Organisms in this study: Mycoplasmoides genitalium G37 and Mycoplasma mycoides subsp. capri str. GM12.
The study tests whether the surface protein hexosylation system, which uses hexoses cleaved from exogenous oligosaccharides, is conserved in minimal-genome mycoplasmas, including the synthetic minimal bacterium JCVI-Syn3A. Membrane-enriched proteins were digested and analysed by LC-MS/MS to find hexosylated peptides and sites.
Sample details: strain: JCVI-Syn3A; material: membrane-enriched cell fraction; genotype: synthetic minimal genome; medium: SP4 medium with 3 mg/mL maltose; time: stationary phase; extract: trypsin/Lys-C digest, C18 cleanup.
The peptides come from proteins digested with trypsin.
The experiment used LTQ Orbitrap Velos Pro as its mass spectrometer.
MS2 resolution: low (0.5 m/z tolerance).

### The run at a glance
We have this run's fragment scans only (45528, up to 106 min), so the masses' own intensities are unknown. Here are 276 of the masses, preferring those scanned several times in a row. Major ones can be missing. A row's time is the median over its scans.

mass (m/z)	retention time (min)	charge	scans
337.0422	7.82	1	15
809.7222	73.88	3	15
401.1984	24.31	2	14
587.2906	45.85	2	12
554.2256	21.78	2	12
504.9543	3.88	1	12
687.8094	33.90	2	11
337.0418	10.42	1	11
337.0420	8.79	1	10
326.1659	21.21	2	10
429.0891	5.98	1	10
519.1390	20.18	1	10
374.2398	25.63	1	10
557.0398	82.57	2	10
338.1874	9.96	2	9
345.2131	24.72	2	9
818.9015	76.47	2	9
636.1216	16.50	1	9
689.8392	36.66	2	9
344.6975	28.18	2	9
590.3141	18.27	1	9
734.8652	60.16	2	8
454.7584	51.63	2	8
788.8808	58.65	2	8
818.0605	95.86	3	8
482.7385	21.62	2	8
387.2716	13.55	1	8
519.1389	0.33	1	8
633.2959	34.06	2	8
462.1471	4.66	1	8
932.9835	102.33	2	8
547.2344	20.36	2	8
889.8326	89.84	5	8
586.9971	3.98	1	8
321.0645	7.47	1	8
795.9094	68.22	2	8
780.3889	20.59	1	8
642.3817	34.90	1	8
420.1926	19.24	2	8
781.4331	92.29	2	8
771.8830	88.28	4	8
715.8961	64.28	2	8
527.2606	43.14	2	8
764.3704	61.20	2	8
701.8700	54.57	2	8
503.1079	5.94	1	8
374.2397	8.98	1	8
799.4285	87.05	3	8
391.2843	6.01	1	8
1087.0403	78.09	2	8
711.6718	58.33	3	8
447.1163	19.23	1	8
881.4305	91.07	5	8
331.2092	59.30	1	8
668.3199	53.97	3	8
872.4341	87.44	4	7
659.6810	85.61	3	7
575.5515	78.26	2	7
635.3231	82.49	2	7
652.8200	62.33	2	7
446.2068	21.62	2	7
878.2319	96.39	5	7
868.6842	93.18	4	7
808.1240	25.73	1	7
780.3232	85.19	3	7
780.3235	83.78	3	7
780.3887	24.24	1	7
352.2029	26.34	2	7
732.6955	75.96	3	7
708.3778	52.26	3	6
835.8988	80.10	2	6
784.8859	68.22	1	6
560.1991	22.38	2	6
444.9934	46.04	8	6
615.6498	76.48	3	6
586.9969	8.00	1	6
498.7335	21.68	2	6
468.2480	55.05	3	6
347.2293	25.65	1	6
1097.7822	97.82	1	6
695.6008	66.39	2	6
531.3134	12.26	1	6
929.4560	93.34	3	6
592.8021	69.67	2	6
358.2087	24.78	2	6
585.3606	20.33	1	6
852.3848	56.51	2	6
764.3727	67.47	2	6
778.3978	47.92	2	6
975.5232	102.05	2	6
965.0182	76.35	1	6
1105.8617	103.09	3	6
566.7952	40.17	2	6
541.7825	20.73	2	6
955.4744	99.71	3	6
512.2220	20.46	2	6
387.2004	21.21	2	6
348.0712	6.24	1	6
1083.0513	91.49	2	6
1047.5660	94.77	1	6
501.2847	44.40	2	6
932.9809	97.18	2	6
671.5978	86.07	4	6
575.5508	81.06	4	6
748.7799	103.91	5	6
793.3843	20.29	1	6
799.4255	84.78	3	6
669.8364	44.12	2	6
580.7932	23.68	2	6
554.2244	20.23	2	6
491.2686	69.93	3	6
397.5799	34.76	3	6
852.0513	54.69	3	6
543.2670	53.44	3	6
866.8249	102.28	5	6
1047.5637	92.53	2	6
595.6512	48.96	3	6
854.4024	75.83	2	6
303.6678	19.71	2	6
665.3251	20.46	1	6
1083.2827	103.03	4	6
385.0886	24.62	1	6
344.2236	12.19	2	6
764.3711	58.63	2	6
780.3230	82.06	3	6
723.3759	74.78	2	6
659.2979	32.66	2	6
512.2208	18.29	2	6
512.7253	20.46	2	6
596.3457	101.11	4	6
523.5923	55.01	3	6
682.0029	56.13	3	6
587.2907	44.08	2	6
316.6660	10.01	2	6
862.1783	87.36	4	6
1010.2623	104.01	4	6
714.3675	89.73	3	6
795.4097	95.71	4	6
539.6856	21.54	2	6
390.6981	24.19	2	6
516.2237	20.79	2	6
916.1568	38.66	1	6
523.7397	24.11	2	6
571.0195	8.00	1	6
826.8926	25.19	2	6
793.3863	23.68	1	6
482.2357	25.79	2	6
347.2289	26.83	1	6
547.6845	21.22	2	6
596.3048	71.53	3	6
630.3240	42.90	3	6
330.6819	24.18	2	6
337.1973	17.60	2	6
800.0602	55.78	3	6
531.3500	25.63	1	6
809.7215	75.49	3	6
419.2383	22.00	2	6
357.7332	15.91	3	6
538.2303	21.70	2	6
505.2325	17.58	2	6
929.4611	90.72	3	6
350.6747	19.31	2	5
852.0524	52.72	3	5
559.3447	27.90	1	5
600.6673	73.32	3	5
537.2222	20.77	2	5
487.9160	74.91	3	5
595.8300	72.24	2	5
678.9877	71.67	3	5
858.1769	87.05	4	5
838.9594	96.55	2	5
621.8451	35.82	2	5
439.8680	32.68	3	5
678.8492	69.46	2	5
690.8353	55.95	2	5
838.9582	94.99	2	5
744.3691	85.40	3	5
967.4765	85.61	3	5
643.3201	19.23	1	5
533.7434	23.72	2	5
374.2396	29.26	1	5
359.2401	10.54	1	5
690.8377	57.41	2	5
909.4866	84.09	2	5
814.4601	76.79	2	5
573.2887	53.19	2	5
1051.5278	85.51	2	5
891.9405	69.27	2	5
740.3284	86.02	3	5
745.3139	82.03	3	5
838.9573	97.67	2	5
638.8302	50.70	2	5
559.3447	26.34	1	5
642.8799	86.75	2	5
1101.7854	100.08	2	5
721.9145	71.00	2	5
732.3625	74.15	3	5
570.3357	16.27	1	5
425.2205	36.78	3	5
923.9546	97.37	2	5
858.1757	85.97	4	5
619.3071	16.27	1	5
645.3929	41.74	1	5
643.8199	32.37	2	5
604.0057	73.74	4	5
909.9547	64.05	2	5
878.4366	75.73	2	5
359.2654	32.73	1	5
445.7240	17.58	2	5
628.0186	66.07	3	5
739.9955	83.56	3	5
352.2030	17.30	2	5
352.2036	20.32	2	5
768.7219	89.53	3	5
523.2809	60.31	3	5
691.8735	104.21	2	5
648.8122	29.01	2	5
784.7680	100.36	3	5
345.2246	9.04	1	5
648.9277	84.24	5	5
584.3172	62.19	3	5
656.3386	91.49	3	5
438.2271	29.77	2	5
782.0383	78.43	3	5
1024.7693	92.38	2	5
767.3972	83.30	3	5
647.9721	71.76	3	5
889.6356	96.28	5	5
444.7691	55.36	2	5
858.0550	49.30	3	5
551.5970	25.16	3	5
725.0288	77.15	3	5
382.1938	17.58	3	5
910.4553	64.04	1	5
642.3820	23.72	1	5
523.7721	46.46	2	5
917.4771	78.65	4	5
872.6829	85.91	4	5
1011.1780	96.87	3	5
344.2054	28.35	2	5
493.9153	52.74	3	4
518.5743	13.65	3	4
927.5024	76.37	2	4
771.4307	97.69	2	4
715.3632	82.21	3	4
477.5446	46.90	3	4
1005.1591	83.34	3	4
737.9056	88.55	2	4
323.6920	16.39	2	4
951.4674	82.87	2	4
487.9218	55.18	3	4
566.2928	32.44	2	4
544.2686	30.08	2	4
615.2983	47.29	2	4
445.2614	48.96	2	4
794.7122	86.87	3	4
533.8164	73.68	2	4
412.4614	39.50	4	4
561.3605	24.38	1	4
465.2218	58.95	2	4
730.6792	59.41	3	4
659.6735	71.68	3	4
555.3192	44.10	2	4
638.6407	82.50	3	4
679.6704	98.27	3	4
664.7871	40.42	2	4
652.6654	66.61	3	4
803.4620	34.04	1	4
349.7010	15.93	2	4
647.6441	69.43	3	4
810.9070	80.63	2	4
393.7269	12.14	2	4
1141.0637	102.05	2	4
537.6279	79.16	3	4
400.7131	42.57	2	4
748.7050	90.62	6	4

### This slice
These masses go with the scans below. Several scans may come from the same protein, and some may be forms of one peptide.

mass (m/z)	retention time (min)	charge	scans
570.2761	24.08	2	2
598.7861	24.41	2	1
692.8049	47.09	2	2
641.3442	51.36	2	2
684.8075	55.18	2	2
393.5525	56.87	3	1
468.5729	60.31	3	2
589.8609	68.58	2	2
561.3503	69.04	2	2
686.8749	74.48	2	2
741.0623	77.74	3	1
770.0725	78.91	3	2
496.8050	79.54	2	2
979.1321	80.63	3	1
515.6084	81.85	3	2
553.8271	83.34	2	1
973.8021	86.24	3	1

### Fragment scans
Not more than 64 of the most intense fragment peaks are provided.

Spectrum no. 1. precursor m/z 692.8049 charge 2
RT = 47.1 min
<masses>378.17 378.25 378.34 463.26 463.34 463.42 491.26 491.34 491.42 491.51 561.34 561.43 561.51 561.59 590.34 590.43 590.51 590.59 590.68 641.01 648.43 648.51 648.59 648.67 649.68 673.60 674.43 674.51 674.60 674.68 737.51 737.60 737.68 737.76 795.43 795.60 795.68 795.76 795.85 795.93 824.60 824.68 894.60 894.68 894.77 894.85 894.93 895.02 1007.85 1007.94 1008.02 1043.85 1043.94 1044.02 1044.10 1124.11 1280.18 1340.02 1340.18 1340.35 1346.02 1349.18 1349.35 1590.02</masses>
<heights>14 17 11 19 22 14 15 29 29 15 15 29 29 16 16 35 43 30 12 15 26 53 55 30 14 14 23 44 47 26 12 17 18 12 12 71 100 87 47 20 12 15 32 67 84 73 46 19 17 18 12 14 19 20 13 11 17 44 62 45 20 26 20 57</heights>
Fragment ions:
mz,ion
378.25,b3
463.34,a4
491.42,b4
561.51,y5
590.51,b5
648.59,y6
737.68,b6
795.68,y7
824.68,b7
894.77,y8
1007.94,y9
Match: M(+15.99)DDIVFSGNNEK
Assignment confidence: very likely
Protein: Chromosome partition protein Smc (smc, A0AAE2EHZ2, Mycoplasma mycoides)

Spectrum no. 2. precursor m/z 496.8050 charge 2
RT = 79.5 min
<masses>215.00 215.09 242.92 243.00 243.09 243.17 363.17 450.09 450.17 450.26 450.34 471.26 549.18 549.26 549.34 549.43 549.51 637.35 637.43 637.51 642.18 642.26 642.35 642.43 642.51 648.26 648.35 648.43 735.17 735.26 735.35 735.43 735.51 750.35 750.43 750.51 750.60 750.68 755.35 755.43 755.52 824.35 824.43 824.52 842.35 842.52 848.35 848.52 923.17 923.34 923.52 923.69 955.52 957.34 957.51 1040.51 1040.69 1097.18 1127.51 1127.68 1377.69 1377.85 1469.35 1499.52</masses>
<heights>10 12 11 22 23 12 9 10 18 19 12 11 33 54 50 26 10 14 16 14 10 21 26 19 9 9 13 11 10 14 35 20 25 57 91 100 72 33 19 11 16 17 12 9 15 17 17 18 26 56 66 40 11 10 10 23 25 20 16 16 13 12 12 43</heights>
Fragment ions: no assignments
Match: unassigned

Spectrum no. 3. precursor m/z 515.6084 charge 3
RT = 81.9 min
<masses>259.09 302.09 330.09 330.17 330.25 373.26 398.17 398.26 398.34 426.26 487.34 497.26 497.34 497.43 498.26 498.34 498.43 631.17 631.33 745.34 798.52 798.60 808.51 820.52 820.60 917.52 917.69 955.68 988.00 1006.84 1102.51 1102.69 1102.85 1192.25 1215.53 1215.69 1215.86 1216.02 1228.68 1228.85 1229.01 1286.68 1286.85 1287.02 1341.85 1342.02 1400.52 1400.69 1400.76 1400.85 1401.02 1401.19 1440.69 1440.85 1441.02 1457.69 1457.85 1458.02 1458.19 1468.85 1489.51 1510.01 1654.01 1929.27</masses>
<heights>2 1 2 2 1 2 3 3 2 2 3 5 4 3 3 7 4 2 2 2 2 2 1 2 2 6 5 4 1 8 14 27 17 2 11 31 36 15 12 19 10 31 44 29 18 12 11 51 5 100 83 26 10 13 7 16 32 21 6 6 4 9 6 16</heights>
Fragment ions:
mz,ion
330.17,b4
808.51,y6
955.68,y7
1102.69,y8
1215.86,y9
1286.85,y10
1400.85,y11
1440.85,y12-17
1457.85,y12
Match: SGNALFFIEQYKK
Assignment confidence: very likely
Protein: Glutamate--tRNA ligase (gltX, Q6MUA6, Mycoplasma mycoides)

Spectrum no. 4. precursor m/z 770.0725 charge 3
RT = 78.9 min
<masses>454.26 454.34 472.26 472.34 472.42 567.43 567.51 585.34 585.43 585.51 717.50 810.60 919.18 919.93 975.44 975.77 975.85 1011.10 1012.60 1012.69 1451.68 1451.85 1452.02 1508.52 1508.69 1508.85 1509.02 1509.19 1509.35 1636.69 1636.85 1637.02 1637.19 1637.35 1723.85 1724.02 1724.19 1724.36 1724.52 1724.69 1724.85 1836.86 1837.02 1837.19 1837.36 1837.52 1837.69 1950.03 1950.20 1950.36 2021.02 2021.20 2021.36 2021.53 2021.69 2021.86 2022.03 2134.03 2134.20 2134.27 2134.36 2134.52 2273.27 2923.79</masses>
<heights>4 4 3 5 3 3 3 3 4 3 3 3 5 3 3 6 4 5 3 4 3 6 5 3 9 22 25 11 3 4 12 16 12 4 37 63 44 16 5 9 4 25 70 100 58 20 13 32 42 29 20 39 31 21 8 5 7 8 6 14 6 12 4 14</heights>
Fragment ions:
mz,ion
454.34,b5-18
472.34,b5
567.51,b6-18
717.50,y13-18^2
919.18,y17^2
975.77,y18^2
1011.10,y19^2
1451.85,y13
1509.02,y14
1637.02,y15
1724.02,y16
1837.19,y17
1950.20,y18
2021.20,y19
2134.27,y20
Match: SSIAIISQGTVANFTESKPETK
Assignment confidence: very likely
Protein: Chromosome partition protein Smc (smc, A0AAE2EHZ2, Mycoplasma mycoides)

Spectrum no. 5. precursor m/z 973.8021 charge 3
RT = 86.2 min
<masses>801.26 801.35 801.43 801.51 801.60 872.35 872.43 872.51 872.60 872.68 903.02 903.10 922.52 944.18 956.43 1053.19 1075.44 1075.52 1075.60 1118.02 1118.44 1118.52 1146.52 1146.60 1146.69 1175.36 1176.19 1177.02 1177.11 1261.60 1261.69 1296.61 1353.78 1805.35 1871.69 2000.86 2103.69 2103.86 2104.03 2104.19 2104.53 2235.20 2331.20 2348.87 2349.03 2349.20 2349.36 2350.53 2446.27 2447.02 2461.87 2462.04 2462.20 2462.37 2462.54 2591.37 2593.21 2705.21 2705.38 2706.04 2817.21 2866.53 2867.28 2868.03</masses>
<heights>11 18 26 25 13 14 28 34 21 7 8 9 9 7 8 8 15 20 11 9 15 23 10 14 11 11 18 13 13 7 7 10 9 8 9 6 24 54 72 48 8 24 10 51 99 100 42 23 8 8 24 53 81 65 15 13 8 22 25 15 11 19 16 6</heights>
Fragment ions:
mz,ion
1118.52,y19^2
1175.36,y20^2
1261.69,a11
1296.61,y22^2
2104.03,y18
2235.20,y19
2331.20,y20-18
2349.20,y20
2462.20,y21
2591.37,y22
2705.38,y23
Match: LTNEINMSQEEVNLIIDKDSEDNQK
Assignment confidence: very likely
Protein: Chromosome partition protein Smc (smc, A0AAE2EHZ2, Mycoplasma mycoides)

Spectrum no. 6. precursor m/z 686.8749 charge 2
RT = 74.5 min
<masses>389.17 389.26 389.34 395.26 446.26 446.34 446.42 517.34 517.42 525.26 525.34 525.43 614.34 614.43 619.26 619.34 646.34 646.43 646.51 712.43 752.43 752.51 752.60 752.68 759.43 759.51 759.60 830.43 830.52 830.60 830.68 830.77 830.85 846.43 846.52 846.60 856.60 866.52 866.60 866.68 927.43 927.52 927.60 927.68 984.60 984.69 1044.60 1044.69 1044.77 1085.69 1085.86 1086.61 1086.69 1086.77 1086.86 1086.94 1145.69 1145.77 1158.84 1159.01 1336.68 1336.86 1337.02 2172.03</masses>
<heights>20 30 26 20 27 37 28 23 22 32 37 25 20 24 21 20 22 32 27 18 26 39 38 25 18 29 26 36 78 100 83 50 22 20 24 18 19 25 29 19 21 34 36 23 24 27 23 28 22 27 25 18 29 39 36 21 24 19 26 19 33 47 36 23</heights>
Fragment ions:
mz,ion
389.26,y3
446.34,y4
517.34,y5
525.34,b5-18
614.43,b6
646.43,y6
759.51,y7
830.60,y8
856.60,b8
927.60,b9
984.69,b10
1158.84,y11
Match: DVQSIALEAGLTR
Assignment confidence: very likely
Protein: Chromosome partition protein Smc (smc, A0AAE2EHZ2, Mycoplasma mycoides)

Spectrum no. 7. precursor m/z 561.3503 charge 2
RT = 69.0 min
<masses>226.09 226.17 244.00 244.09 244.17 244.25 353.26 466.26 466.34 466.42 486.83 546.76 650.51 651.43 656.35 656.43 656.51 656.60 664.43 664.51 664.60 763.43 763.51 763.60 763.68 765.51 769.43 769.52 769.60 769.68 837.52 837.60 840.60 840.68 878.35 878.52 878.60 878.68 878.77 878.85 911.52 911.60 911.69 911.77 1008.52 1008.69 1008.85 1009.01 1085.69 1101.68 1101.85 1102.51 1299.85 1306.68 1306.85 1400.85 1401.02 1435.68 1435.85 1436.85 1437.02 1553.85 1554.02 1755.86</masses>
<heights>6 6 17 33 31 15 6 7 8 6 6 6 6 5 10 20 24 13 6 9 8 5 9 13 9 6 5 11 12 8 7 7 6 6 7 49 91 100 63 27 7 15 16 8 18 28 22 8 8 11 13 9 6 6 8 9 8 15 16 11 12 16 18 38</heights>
Fragment ions:
mz,ion
226.17,y2-18
244.09,y2
353.26,b4
466.34,b5
656.51,y6
664.51,b7
763.60,b8
769.60,y7
840.60,y8
878.68,b9
911.69,y9
1008.69,y10
Match: LPAAIVVVDPK
Assignment confidence: very likely
Protein: Small ribosomal subunit protein uS2 (rpsB, A0AAE2JTD0, Mycoplasma mycoides)

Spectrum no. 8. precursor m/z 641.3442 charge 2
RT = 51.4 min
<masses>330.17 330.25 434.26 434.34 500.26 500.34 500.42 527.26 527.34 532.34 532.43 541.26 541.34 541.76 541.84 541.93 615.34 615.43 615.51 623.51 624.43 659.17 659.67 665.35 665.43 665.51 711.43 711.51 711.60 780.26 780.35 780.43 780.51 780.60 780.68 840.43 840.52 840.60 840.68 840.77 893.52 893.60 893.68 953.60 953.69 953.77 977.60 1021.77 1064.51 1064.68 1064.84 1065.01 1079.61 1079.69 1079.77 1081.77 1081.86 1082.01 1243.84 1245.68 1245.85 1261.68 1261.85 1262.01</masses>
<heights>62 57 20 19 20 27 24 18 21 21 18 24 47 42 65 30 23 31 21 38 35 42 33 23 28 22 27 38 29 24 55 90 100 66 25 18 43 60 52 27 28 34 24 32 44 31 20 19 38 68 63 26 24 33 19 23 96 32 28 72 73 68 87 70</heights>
Fragment ions:
mz,ion
527.34,y4
532.43,y9-18^2
541.34,y9^2
711.51,y6
840.60,y7
953.69,y8
1021.77,b9
1081.86,y9
Match: SIQIEAIEHNK
Assignment confidence: likely
Protein: Chromosome partition protein Smc (smc, A0AAE2EHZ2, Mycoplasma mycoides), if the peptide is right

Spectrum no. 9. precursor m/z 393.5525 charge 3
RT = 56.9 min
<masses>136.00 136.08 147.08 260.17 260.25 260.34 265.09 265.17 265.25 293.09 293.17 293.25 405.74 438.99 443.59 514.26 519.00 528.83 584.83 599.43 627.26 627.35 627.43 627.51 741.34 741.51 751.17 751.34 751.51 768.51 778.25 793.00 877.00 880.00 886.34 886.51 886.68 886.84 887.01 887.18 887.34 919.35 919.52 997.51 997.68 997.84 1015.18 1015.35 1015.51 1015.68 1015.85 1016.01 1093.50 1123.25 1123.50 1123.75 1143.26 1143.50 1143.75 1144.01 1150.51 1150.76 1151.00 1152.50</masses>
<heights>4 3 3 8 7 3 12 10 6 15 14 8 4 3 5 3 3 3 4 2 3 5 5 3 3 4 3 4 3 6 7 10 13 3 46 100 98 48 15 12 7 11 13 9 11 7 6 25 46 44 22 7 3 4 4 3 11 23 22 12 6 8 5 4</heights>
Fragment ions: no assignments
Match: not identified

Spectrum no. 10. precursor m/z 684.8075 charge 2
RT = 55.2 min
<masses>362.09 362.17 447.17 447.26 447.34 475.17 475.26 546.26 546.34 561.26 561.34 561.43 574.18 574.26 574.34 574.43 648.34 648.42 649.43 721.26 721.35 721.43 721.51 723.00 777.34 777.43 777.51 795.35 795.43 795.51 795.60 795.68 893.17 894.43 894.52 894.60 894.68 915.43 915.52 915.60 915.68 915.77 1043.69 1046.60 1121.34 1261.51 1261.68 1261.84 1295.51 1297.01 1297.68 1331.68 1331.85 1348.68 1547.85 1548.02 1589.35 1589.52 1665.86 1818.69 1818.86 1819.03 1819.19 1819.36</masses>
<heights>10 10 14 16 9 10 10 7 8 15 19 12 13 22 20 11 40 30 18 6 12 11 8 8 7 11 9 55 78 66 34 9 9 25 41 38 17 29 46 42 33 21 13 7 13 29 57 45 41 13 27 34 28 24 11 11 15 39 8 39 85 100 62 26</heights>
Compared with scan 1, this peptide measures about 15.99 Da lighter. Shared peaks include that scan's y5, y6, y7 and y8. Shifted by that mass: scan 1's b3 to 362.09, b4 to 475.26, b5 to 574.26, b6 to 721.35.
Fragment ions:
mz,ion
362.09,b3
447.26,a4
475.26,b4
546.34,a5
561.34,y5
574.26,b5
648.34,y6
721.35,b6
777.43,y7-18
795.43,y7
894.52,y8
Match: MDDIVFSGNNEK
Assignment confidence: very likely
Protein: Chromosome partition protein Smc (smc, A0AAE2EHZ2, Mycoplasma mycoides)

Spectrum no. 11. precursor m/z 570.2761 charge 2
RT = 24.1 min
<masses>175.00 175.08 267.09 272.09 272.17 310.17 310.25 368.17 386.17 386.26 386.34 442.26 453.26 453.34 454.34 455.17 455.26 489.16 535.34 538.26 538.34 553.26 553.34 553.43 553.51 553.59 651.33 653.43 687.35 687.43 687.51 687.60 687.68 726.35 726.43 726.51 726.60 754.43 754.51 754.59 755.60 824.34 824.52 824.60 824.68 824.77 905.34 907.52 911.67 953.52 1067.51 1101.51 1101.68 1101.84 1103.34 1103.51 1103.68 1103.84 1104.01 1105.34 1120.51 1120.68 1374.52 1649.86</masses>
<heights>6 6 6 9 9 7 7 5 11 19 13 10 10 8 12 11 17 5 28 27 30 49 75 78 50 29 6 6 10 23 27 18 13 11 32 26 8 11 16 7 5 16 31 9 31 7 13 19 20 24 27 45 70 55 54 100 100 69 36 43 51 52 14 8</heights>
Fragment ions:
mz,ion
175.08,y1
272.17,y2
453.26,b4
538.34,a5
653.43,b6
687.51,y6
824.68,y7
953.52,y8
Match: GEEHISNTPR
Assignment confidence: very likely
Protein: Glutamate--tRNA ligase (gltX, Q6MUA6, Mycoplasma mycoides)

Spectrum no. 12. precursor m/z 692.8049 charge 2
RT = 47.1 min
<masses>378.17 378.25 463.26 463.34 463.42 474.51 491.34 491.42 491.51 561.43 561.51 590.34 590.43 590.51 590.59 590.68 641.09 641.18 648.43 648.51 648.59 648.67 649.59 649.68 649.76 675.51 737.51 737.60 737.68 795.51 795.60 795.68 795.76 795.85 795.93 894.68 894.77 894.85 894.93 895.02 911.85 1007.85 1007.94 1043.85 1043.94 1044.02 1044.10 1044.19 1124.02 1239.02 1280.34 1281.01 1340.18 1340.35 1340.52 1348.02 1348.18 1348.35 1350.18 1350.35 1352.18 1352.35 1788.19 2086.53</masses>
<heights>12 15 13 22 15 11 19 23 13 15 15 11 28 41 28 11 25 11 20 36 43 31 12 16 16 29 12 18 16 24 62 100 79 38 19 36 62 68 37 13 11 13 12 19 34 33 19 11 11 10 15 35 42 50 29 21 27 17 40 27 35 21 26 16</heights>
Same precursor as scan 1 and at about the same time. Recurring here: that scan's b4, b5, b6, y5, y6, y7, y8 and y9.
Fragment ions:
mz,ion
378.25,b3
463.34,a4
491.42,b4
561.51,y5
590.51,b5
648.59,y6
737.60,b6
795.68,y7
894.85,y8
1007.85,y9
Match: M(+15.99)DDIVFSGNNEK
Assignment confidence: very likely
Protein: Chromosome partition protein Smc (smc, A0AAE2EHZ2, Mycoplasma mycoides)

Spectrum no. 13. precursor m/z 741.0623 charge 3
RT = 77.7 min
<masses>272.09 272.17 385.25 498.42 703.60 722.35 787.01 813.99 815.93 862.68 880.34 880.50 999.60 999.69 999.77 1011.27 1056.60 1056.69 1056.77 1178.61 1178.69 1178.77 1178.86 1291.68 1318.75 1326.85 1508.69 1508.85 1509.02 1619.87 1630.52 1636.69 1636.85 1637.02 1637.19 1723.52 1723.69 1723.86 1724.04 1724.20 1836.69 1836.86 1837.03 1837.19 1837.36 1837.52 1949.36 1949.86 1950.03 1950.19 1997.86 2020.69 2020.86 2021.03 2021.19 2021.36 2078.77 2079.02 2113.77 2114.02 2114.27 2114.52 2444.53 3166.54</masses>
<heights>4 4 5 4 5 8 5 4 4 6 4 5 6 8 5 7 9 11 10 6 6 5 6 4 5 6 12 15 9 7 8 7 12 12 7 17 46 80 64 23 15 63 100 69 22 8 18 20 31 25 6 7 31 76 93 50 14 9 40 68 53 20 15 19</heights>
Fragment ions: no assignments
Match: unidentified

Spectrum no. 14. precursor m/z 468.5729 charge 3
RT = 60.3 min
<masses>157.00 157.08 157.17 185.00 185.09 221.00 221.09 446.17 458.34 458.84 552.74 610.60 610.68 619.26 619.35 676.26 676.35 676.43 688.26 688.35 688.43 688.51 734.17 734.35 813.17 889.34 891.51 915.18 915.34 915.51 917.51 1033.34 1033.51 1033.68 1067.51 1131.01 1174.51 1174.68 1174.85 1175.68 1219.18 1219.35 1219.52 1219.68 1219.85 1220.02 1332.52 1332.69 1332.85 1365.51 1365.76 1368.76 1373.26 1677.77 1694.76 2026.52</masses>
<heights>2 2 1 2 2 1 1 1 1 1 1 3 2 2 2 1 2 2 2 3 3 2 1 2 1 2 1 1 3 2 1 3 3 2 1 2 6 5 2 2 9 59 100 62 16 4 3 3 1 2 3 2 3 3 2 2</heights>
Fragment ions:
mz,ion
185.00,b2
610.60,y9^2
1033.51,y8
1219.52,y9
1332.69,y10
Match: ALWEIEEEEKK
Assignment confidence: likely
Protein: Small ribosomal subunit protein uS2 (rpsB, A0AAE2JTD0, Mycoplasma mycoides), if the peptide is right

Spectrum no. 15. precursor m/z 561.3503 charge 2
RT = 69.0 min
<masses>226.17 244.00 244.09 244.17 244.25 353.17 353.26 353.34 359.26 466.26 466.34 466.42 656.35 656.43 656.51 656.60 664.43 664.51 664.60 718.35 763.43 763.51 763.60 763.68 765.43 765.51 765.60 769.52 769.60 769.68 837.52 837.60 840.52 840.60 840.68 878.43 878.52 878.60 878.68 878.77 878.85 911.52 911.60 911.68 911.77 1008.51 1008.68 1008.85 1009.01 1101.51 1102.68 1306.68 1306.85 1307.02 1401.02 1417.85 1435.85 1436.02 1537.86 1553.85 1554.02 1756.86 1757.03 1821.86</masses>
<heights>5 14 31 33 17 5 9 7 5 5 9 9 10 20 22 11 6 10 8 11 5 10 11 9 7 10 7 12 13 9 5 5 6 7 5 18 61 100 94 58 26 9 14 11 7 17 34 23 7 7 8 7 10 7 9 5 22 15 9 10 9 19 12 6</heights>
Same precursor as scan 7 and at about the same time. The peaks in common include that scan's b8, b9, y2, y6, y7, y8, y9 and y10.
Fragment ions:
mz,ion
226.17,y2-18
244.17,y2
353.26,b4
359.26,y3
466.34,b5
656.51,y6
664.51,b7
763.60,b8
769.60,y7
840.60,y8
878.60,b9
911.60,y9
1008.68,y10
Match: LPAAIVVVDPK
Assignment confidence: near certain
Protein: Small ribosomal subunit protein uS2 (rpsB, A0AAE2JTD0, Mycoplasma mycoides)

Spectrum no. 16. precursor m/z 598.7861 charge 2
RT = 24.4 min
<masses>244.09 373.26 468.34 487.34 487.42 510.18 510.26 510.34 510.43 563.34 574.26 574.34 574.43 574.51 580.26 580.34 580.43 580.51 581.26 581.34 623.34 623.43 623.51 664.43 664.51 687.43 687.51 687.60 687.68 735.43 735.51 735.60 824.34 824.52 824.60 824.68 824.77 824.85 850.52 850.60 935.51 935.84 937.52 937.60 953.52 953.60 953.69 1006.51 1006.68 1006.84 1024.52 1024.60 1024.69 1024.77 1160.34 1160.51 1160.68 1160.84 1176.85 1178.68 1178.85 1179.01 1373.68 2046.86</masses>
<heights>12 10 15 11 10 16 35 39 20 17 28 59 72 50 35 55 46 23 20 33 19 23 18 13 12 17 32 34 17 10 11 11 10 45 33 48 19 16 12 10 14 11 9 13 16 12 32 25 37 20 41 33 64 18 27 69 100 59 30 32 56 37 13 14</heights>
Fragment ions:
mz,ion
244.09,b2
373.26,b3 or y3
468.34,y8-18^2
487.34,y4
510.34,b4
574.43,y5
623.43,b5
687.60,y6
824.68,y7
935.51,y8-18
953.69,y8
Match: (+57.02)-GEEHISNTPR
Assignment confidence: long shot
Other contenders: GE(+57.02)EHISNTPR - long shot
The fragments leave the site open.
Protein: Glutamate--tRNA ligase (gltX, Q6MUA6, Mycoplasma mycoides), if the peptide is right

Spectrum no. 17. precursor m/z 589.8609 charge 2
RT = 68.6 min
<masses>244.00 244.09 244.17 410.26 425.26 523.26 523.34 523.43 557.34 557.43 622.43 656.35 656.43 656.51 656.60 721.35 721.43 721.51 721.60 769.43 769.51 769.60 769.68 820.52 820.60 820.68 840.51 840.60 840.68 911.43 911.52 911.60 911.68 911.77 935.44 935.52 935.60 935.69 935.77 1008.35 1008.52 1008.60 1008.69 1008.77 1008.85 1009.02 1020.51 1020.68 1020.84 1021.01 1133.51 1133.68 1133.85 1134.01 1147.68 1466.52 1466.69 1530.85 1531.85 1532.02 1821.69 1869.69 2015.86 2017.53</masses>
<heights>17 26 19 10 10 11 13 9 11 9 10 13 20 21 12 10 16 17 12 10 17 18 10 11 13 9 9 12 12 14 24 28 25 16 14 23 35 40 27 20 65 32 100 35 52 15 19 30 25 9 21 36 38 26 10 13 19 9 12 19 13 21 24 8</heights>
Fragment ions:
mz,ion
244.09,y2
410.26,b4
523.34,b5
557.34,y5
622.43,b6
656.51,y6
721.51,b7
769.60,y7
820.60,b8
840.60,y8
911.60,y9
935.69,b9
1008.69,y10
Match: (+57.02)-LPAAIVVVDPK
Assignment confidence: toss-up
Protein: Small ribosomal subunit protein uS2 (rpsB, A0AAE2JTD0, Mycoplasma mycoides), if the peptide is right

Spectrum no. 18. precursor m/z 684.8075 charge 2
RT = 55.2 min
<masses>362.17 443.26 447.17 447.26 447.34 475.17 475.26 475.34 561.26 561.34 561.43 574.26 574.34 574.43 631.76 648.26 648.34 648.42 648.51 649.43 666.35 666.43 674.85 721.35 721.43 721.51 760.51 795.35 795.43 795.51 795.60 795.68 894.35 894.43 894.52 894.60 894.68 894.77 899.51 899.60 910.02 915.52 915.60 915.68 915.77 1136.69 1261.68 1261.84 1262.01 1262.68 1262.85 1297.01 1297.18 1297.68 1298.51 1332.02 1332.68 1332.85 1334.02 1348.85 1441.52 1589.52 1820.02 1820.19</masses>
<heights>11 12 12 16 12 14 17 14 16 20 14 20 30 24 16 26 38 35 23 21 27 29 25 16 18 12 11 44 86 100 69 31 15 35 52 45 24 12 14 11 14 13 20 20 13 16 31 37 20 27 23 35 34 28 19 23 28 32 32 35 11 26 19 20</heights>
Same precursor as scan 10 and at about the same time. Recurring here: scan 10's b3, b4, b5, b6, y5, y6, y7 and y8.
Fragment ions:
mz,ion
362.17,b3
447.26,a4
475.26,b4
561.34,y5
574.34,b5
648.34,y6
721.43,b6
795.51,y7
894.52,y8
Match: MDDIVFSGNNEK
Assignment confidence: very likely
Protein: Chromosome partition protein Smc (smc, A0AAE2EHZ2, Mycoplasma mycoides)

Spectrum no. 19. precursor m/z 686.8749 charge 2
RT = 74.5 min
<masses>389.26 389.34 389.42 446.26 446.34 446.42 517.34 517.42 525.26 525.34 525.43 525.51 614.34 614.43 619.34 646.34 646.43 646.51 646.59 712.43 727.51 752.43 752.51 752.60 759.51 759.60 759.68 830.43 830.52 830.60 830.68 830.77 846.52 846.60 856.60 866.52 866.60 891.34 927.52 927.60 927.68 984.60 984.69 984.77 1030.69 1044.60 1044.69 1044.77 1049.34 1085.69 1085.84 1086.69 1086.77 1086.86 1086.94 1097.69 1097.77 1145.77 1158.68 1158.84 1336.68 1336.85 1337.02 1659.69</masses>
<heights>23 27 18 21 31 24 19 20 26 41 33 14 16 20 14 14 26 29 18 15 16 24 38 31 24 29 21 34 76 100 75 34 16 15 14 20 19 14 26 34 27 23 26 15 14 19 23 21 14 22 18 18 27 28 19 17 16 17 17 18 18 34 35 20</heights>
Same precursor as scan 6 and at about the same time. Recurring here: scan 6's b10, y3, y4, y5, y6, y7, y8 and y11.
Fragment ions:
mz,ion
389.34,y3
446.34,y4
517.42,y5
525.34,b5-18
614.43,b6
646.51,y6
727.51,b7
759.60,y7
830.60,y8
856.60,b8
927.60,b9
984.69,b10
1030.69,y10
1097.69,b11
1158.84,y11
Match: DVQSIALEAGLTR
Assignment confidence: very likely
Protein: Chromosome partition protein Smc (smc, A0AAE2EHZ2, Mycoplasma mycoides)

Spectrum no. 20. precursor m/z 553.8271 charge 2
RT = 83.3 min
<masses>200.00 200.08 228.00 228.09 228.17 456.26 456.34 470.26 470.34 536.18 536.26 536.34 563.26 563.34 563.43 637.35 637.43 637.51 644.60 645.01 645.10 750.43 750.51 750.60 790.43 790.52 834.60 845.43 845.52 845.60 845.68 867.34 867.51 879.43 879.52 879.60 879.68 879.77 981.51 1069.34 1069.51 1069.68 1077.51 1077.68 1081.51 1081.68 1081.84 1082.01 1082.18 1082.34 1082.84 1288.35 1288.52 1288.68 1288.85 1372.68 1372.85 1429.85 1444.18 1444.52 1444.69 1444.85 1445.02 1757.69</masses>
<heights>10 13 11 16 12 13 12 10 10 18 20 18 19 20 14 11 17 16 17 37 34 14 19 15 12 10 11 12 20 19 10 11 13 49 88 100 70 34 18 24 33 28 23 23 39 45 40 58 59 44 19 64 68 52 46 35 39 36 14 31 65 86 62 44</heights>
Fragment ions:
mz,ion
200.08,a2
228.09,b2
456.34,y4-18
470.34,b4
637.43,y5
750.51,y6
879.60,y7
Match: NIELYILTK
Assignment confidence: long shot
Protein: Chromosome partition protein Smc (smc, A0AAE2EHZ2, Mycoplasma mycoides), if the peptide is right

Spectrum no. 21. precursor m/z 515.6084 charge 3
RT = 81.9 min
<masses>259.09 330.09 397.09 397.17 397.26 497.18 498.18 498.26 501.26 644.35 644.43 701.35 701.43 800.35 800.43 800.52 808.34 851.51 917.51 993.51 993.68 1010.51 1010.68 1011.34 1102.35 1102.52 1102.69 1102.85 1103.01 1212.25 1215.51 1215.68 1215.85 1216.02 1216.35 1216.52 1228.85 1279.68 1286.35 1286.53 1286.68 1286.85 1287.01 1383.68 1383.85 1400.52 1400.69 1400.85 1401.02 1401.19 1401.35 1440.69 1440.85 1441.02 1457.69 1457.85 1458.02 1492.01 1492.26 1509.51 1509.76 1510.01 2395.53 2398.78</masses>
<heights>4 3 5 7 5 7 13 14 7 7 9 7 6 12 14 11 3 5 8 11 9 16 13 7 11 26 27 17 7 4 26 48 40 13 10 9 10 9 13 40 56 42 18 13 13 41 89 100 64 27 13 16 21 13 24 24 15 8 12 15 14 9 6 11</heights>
Same precursor as scan 3 and at about the same time. Recurring here: scan 3's b4, y6, y8, y9, y10, y11 and y12.
Fragment ions:
mz,ion
259.09,b3
330.09,b4
644.35,y10^2
701.35,y11^2
808.34,y6
1102.69,y8
1215.68,y9
1286.68,y10
1383.85,y11-17
1400.85,y11
1440.85,y12-17
1457.85,y12
Match: SGNALFFIEQYKK
Assignment confidence: very likely
Protein: Glutamate--tRNA ligase (gltX, Q6MUA6, Mycoplasma mycoides)

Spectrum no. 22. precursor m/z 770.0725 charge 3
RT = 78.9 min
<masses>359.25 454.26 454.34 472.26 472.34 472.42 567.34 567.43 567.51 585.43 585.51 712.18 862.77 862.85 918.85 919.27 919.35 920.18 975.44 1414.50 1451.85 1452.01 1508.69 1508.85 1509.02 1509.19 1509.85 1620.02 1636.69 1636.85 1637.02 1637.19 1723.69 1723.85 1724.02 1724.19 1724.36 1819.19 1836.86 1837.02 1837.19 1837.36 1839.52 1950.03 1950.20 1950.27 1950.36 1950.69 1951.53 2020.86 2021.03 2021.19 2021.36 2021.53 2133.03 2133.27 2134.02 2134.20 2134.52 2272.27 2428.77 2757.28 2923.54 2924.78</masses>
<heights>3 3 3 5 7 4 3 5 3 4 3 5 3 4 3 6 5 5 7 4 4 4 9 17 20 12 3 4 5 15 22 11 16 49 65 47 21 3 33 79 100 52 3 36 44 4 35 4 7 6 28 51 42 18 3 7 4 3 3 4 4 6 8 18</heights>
Same precursor as scan 4 and at about the same time. Shared peaks include scan 4's y14, y15, y16, y17, y17^2, y18, y19 and y20.
Fragment ions:
mz,ion
454.34,b5-18
472.34,b5
567.43,b6-18
862.85,y16^2
919.27,y17^2
1451.85,y13
1509.02,y14
1620.02,b16
1637.02,y15
1724.02,y16
1819.19,y17-18
1837.19,y17
1950.20,y18
2021.19,y19
2134.52,y20
Match: SSIAIISQGTVANFTESKPETK
Assignment confidence: very likely
Protein: Chromosome partition protein Smc (smc, A0AAE2EHZ2, Mycoplasma mycoides)

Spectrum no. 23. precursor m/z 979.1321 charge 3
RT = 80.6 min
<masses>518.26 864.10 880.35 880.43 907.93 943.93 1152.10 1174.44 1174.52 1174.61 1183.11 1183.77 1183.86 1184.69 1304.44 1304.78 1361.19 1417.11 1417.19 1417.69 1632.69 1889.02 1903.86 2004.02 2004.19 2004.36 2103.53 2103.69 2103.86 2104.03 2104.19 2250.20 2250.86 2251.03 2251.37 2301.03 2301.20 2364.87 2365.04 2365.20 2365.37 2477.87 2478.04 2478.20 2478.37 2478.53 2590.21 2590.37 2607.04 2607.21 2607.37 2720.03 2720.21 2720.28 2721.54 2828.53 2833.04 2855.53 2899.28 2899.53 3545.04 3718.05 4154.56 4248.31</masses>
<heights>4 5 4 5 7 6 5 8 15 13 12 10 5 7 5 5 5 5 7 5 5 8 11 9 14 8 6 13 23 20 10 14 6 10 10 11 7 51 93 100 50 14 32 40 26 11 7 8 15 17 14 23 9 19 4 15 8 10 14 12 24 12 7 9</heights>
Compared with scan 5, the neutral mass is about 15.99 Da heavier. The peaks in common include that scan's y18. Shifted by that mass, divided by the ion's charge: that scan's y19 to 2250.86, y20 to 2365.20, y20^2 to 1183.11, y21 to 2478.20, y22 to 2607.21.
Fragment ions:
mz,ion
880.43,y15^2
907.93,y23^3
1152.10,b20^2
1174.52,y10-17 or y20-17^2
1183.11,y20^2
1361.19,y23^2
1417.69,y12
1889.02,y16
2103.86,y18
2250.86,y19
2365.20,y20
2478.20,y21
2590.21,y22-17
2607.21,y22
Match: LTNEINM(+15.99)SQEEVNLIIDKDSEDNQK
Assignment confidence: very likely
Protein: Chromosome partition protein Smc (smc, A0AAE2EHZ2, Mycoplasma mycoides)

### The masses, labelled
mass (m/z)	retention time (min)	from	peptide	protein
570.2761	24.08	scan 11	GEEHISNTPR	gltX
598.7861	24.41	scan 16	(+57.02)-GEEHISNTPR (only a guess)	gltX, if the peptide is right
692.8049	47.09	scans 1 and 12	M(+15.99)DDIVFSGNNEK	smc
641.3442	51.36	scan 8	SIQIEAIEHNK (uncertain)	smc, if the peptide is right
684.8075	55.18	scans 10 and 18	MDDIVFSGNNEK	smc
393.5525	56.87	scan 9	unlabelled	-
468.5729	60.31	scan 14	ALWEIEEEEKK (uncertain)	rpsB, if the peptide is right
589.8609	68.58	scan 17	(+57.02)-LPAAIVVVDPK (only a guess)	rpsB, if the peptide is right
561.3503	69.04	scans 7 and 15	LPAAIVVVDPK	rpsB
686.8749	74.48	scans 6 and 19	DVQSIALEAGLTR	smc
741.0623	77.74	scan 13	unlabelled	-
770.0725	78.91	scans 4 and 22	SSIAIISQGTVANFTESKPETK	smc
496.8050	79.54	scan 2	unlabelled	-
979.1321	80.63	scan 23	LTNEINM(+15.99)SQEEVNLIIDKDSEDNQK	smc
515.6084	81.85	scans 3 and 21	SGNALFFIEQYKK	gltX
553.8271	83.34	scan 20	NIELYILTK (only a guess)	smc, if the peptide is right
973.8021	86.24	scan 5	LTNEINMSQEEVNLIIDKDSEDNQK	smc

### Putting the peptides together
- Scans 1, 4, 5, 6, 10, 12, 18, 19, 22 and 23: 4 peptides of Chromosome partition protein Smc (smc, A0AAE2EHZ2, Mycoplasma mycoides). These scans cover residues 62-73, 126-160 and 261-285 of its 988 residues. Scans 8 and 20 may belong here too.
- Scans 3, 11 and 21: 2 peptides of Glutamate--tRNA ligase (gltX, Q6MUA6, Mycoplasma mycoides). These scans cover residues 216-225 and 258-270 of its 483 residues. Scan 16 may belong here too.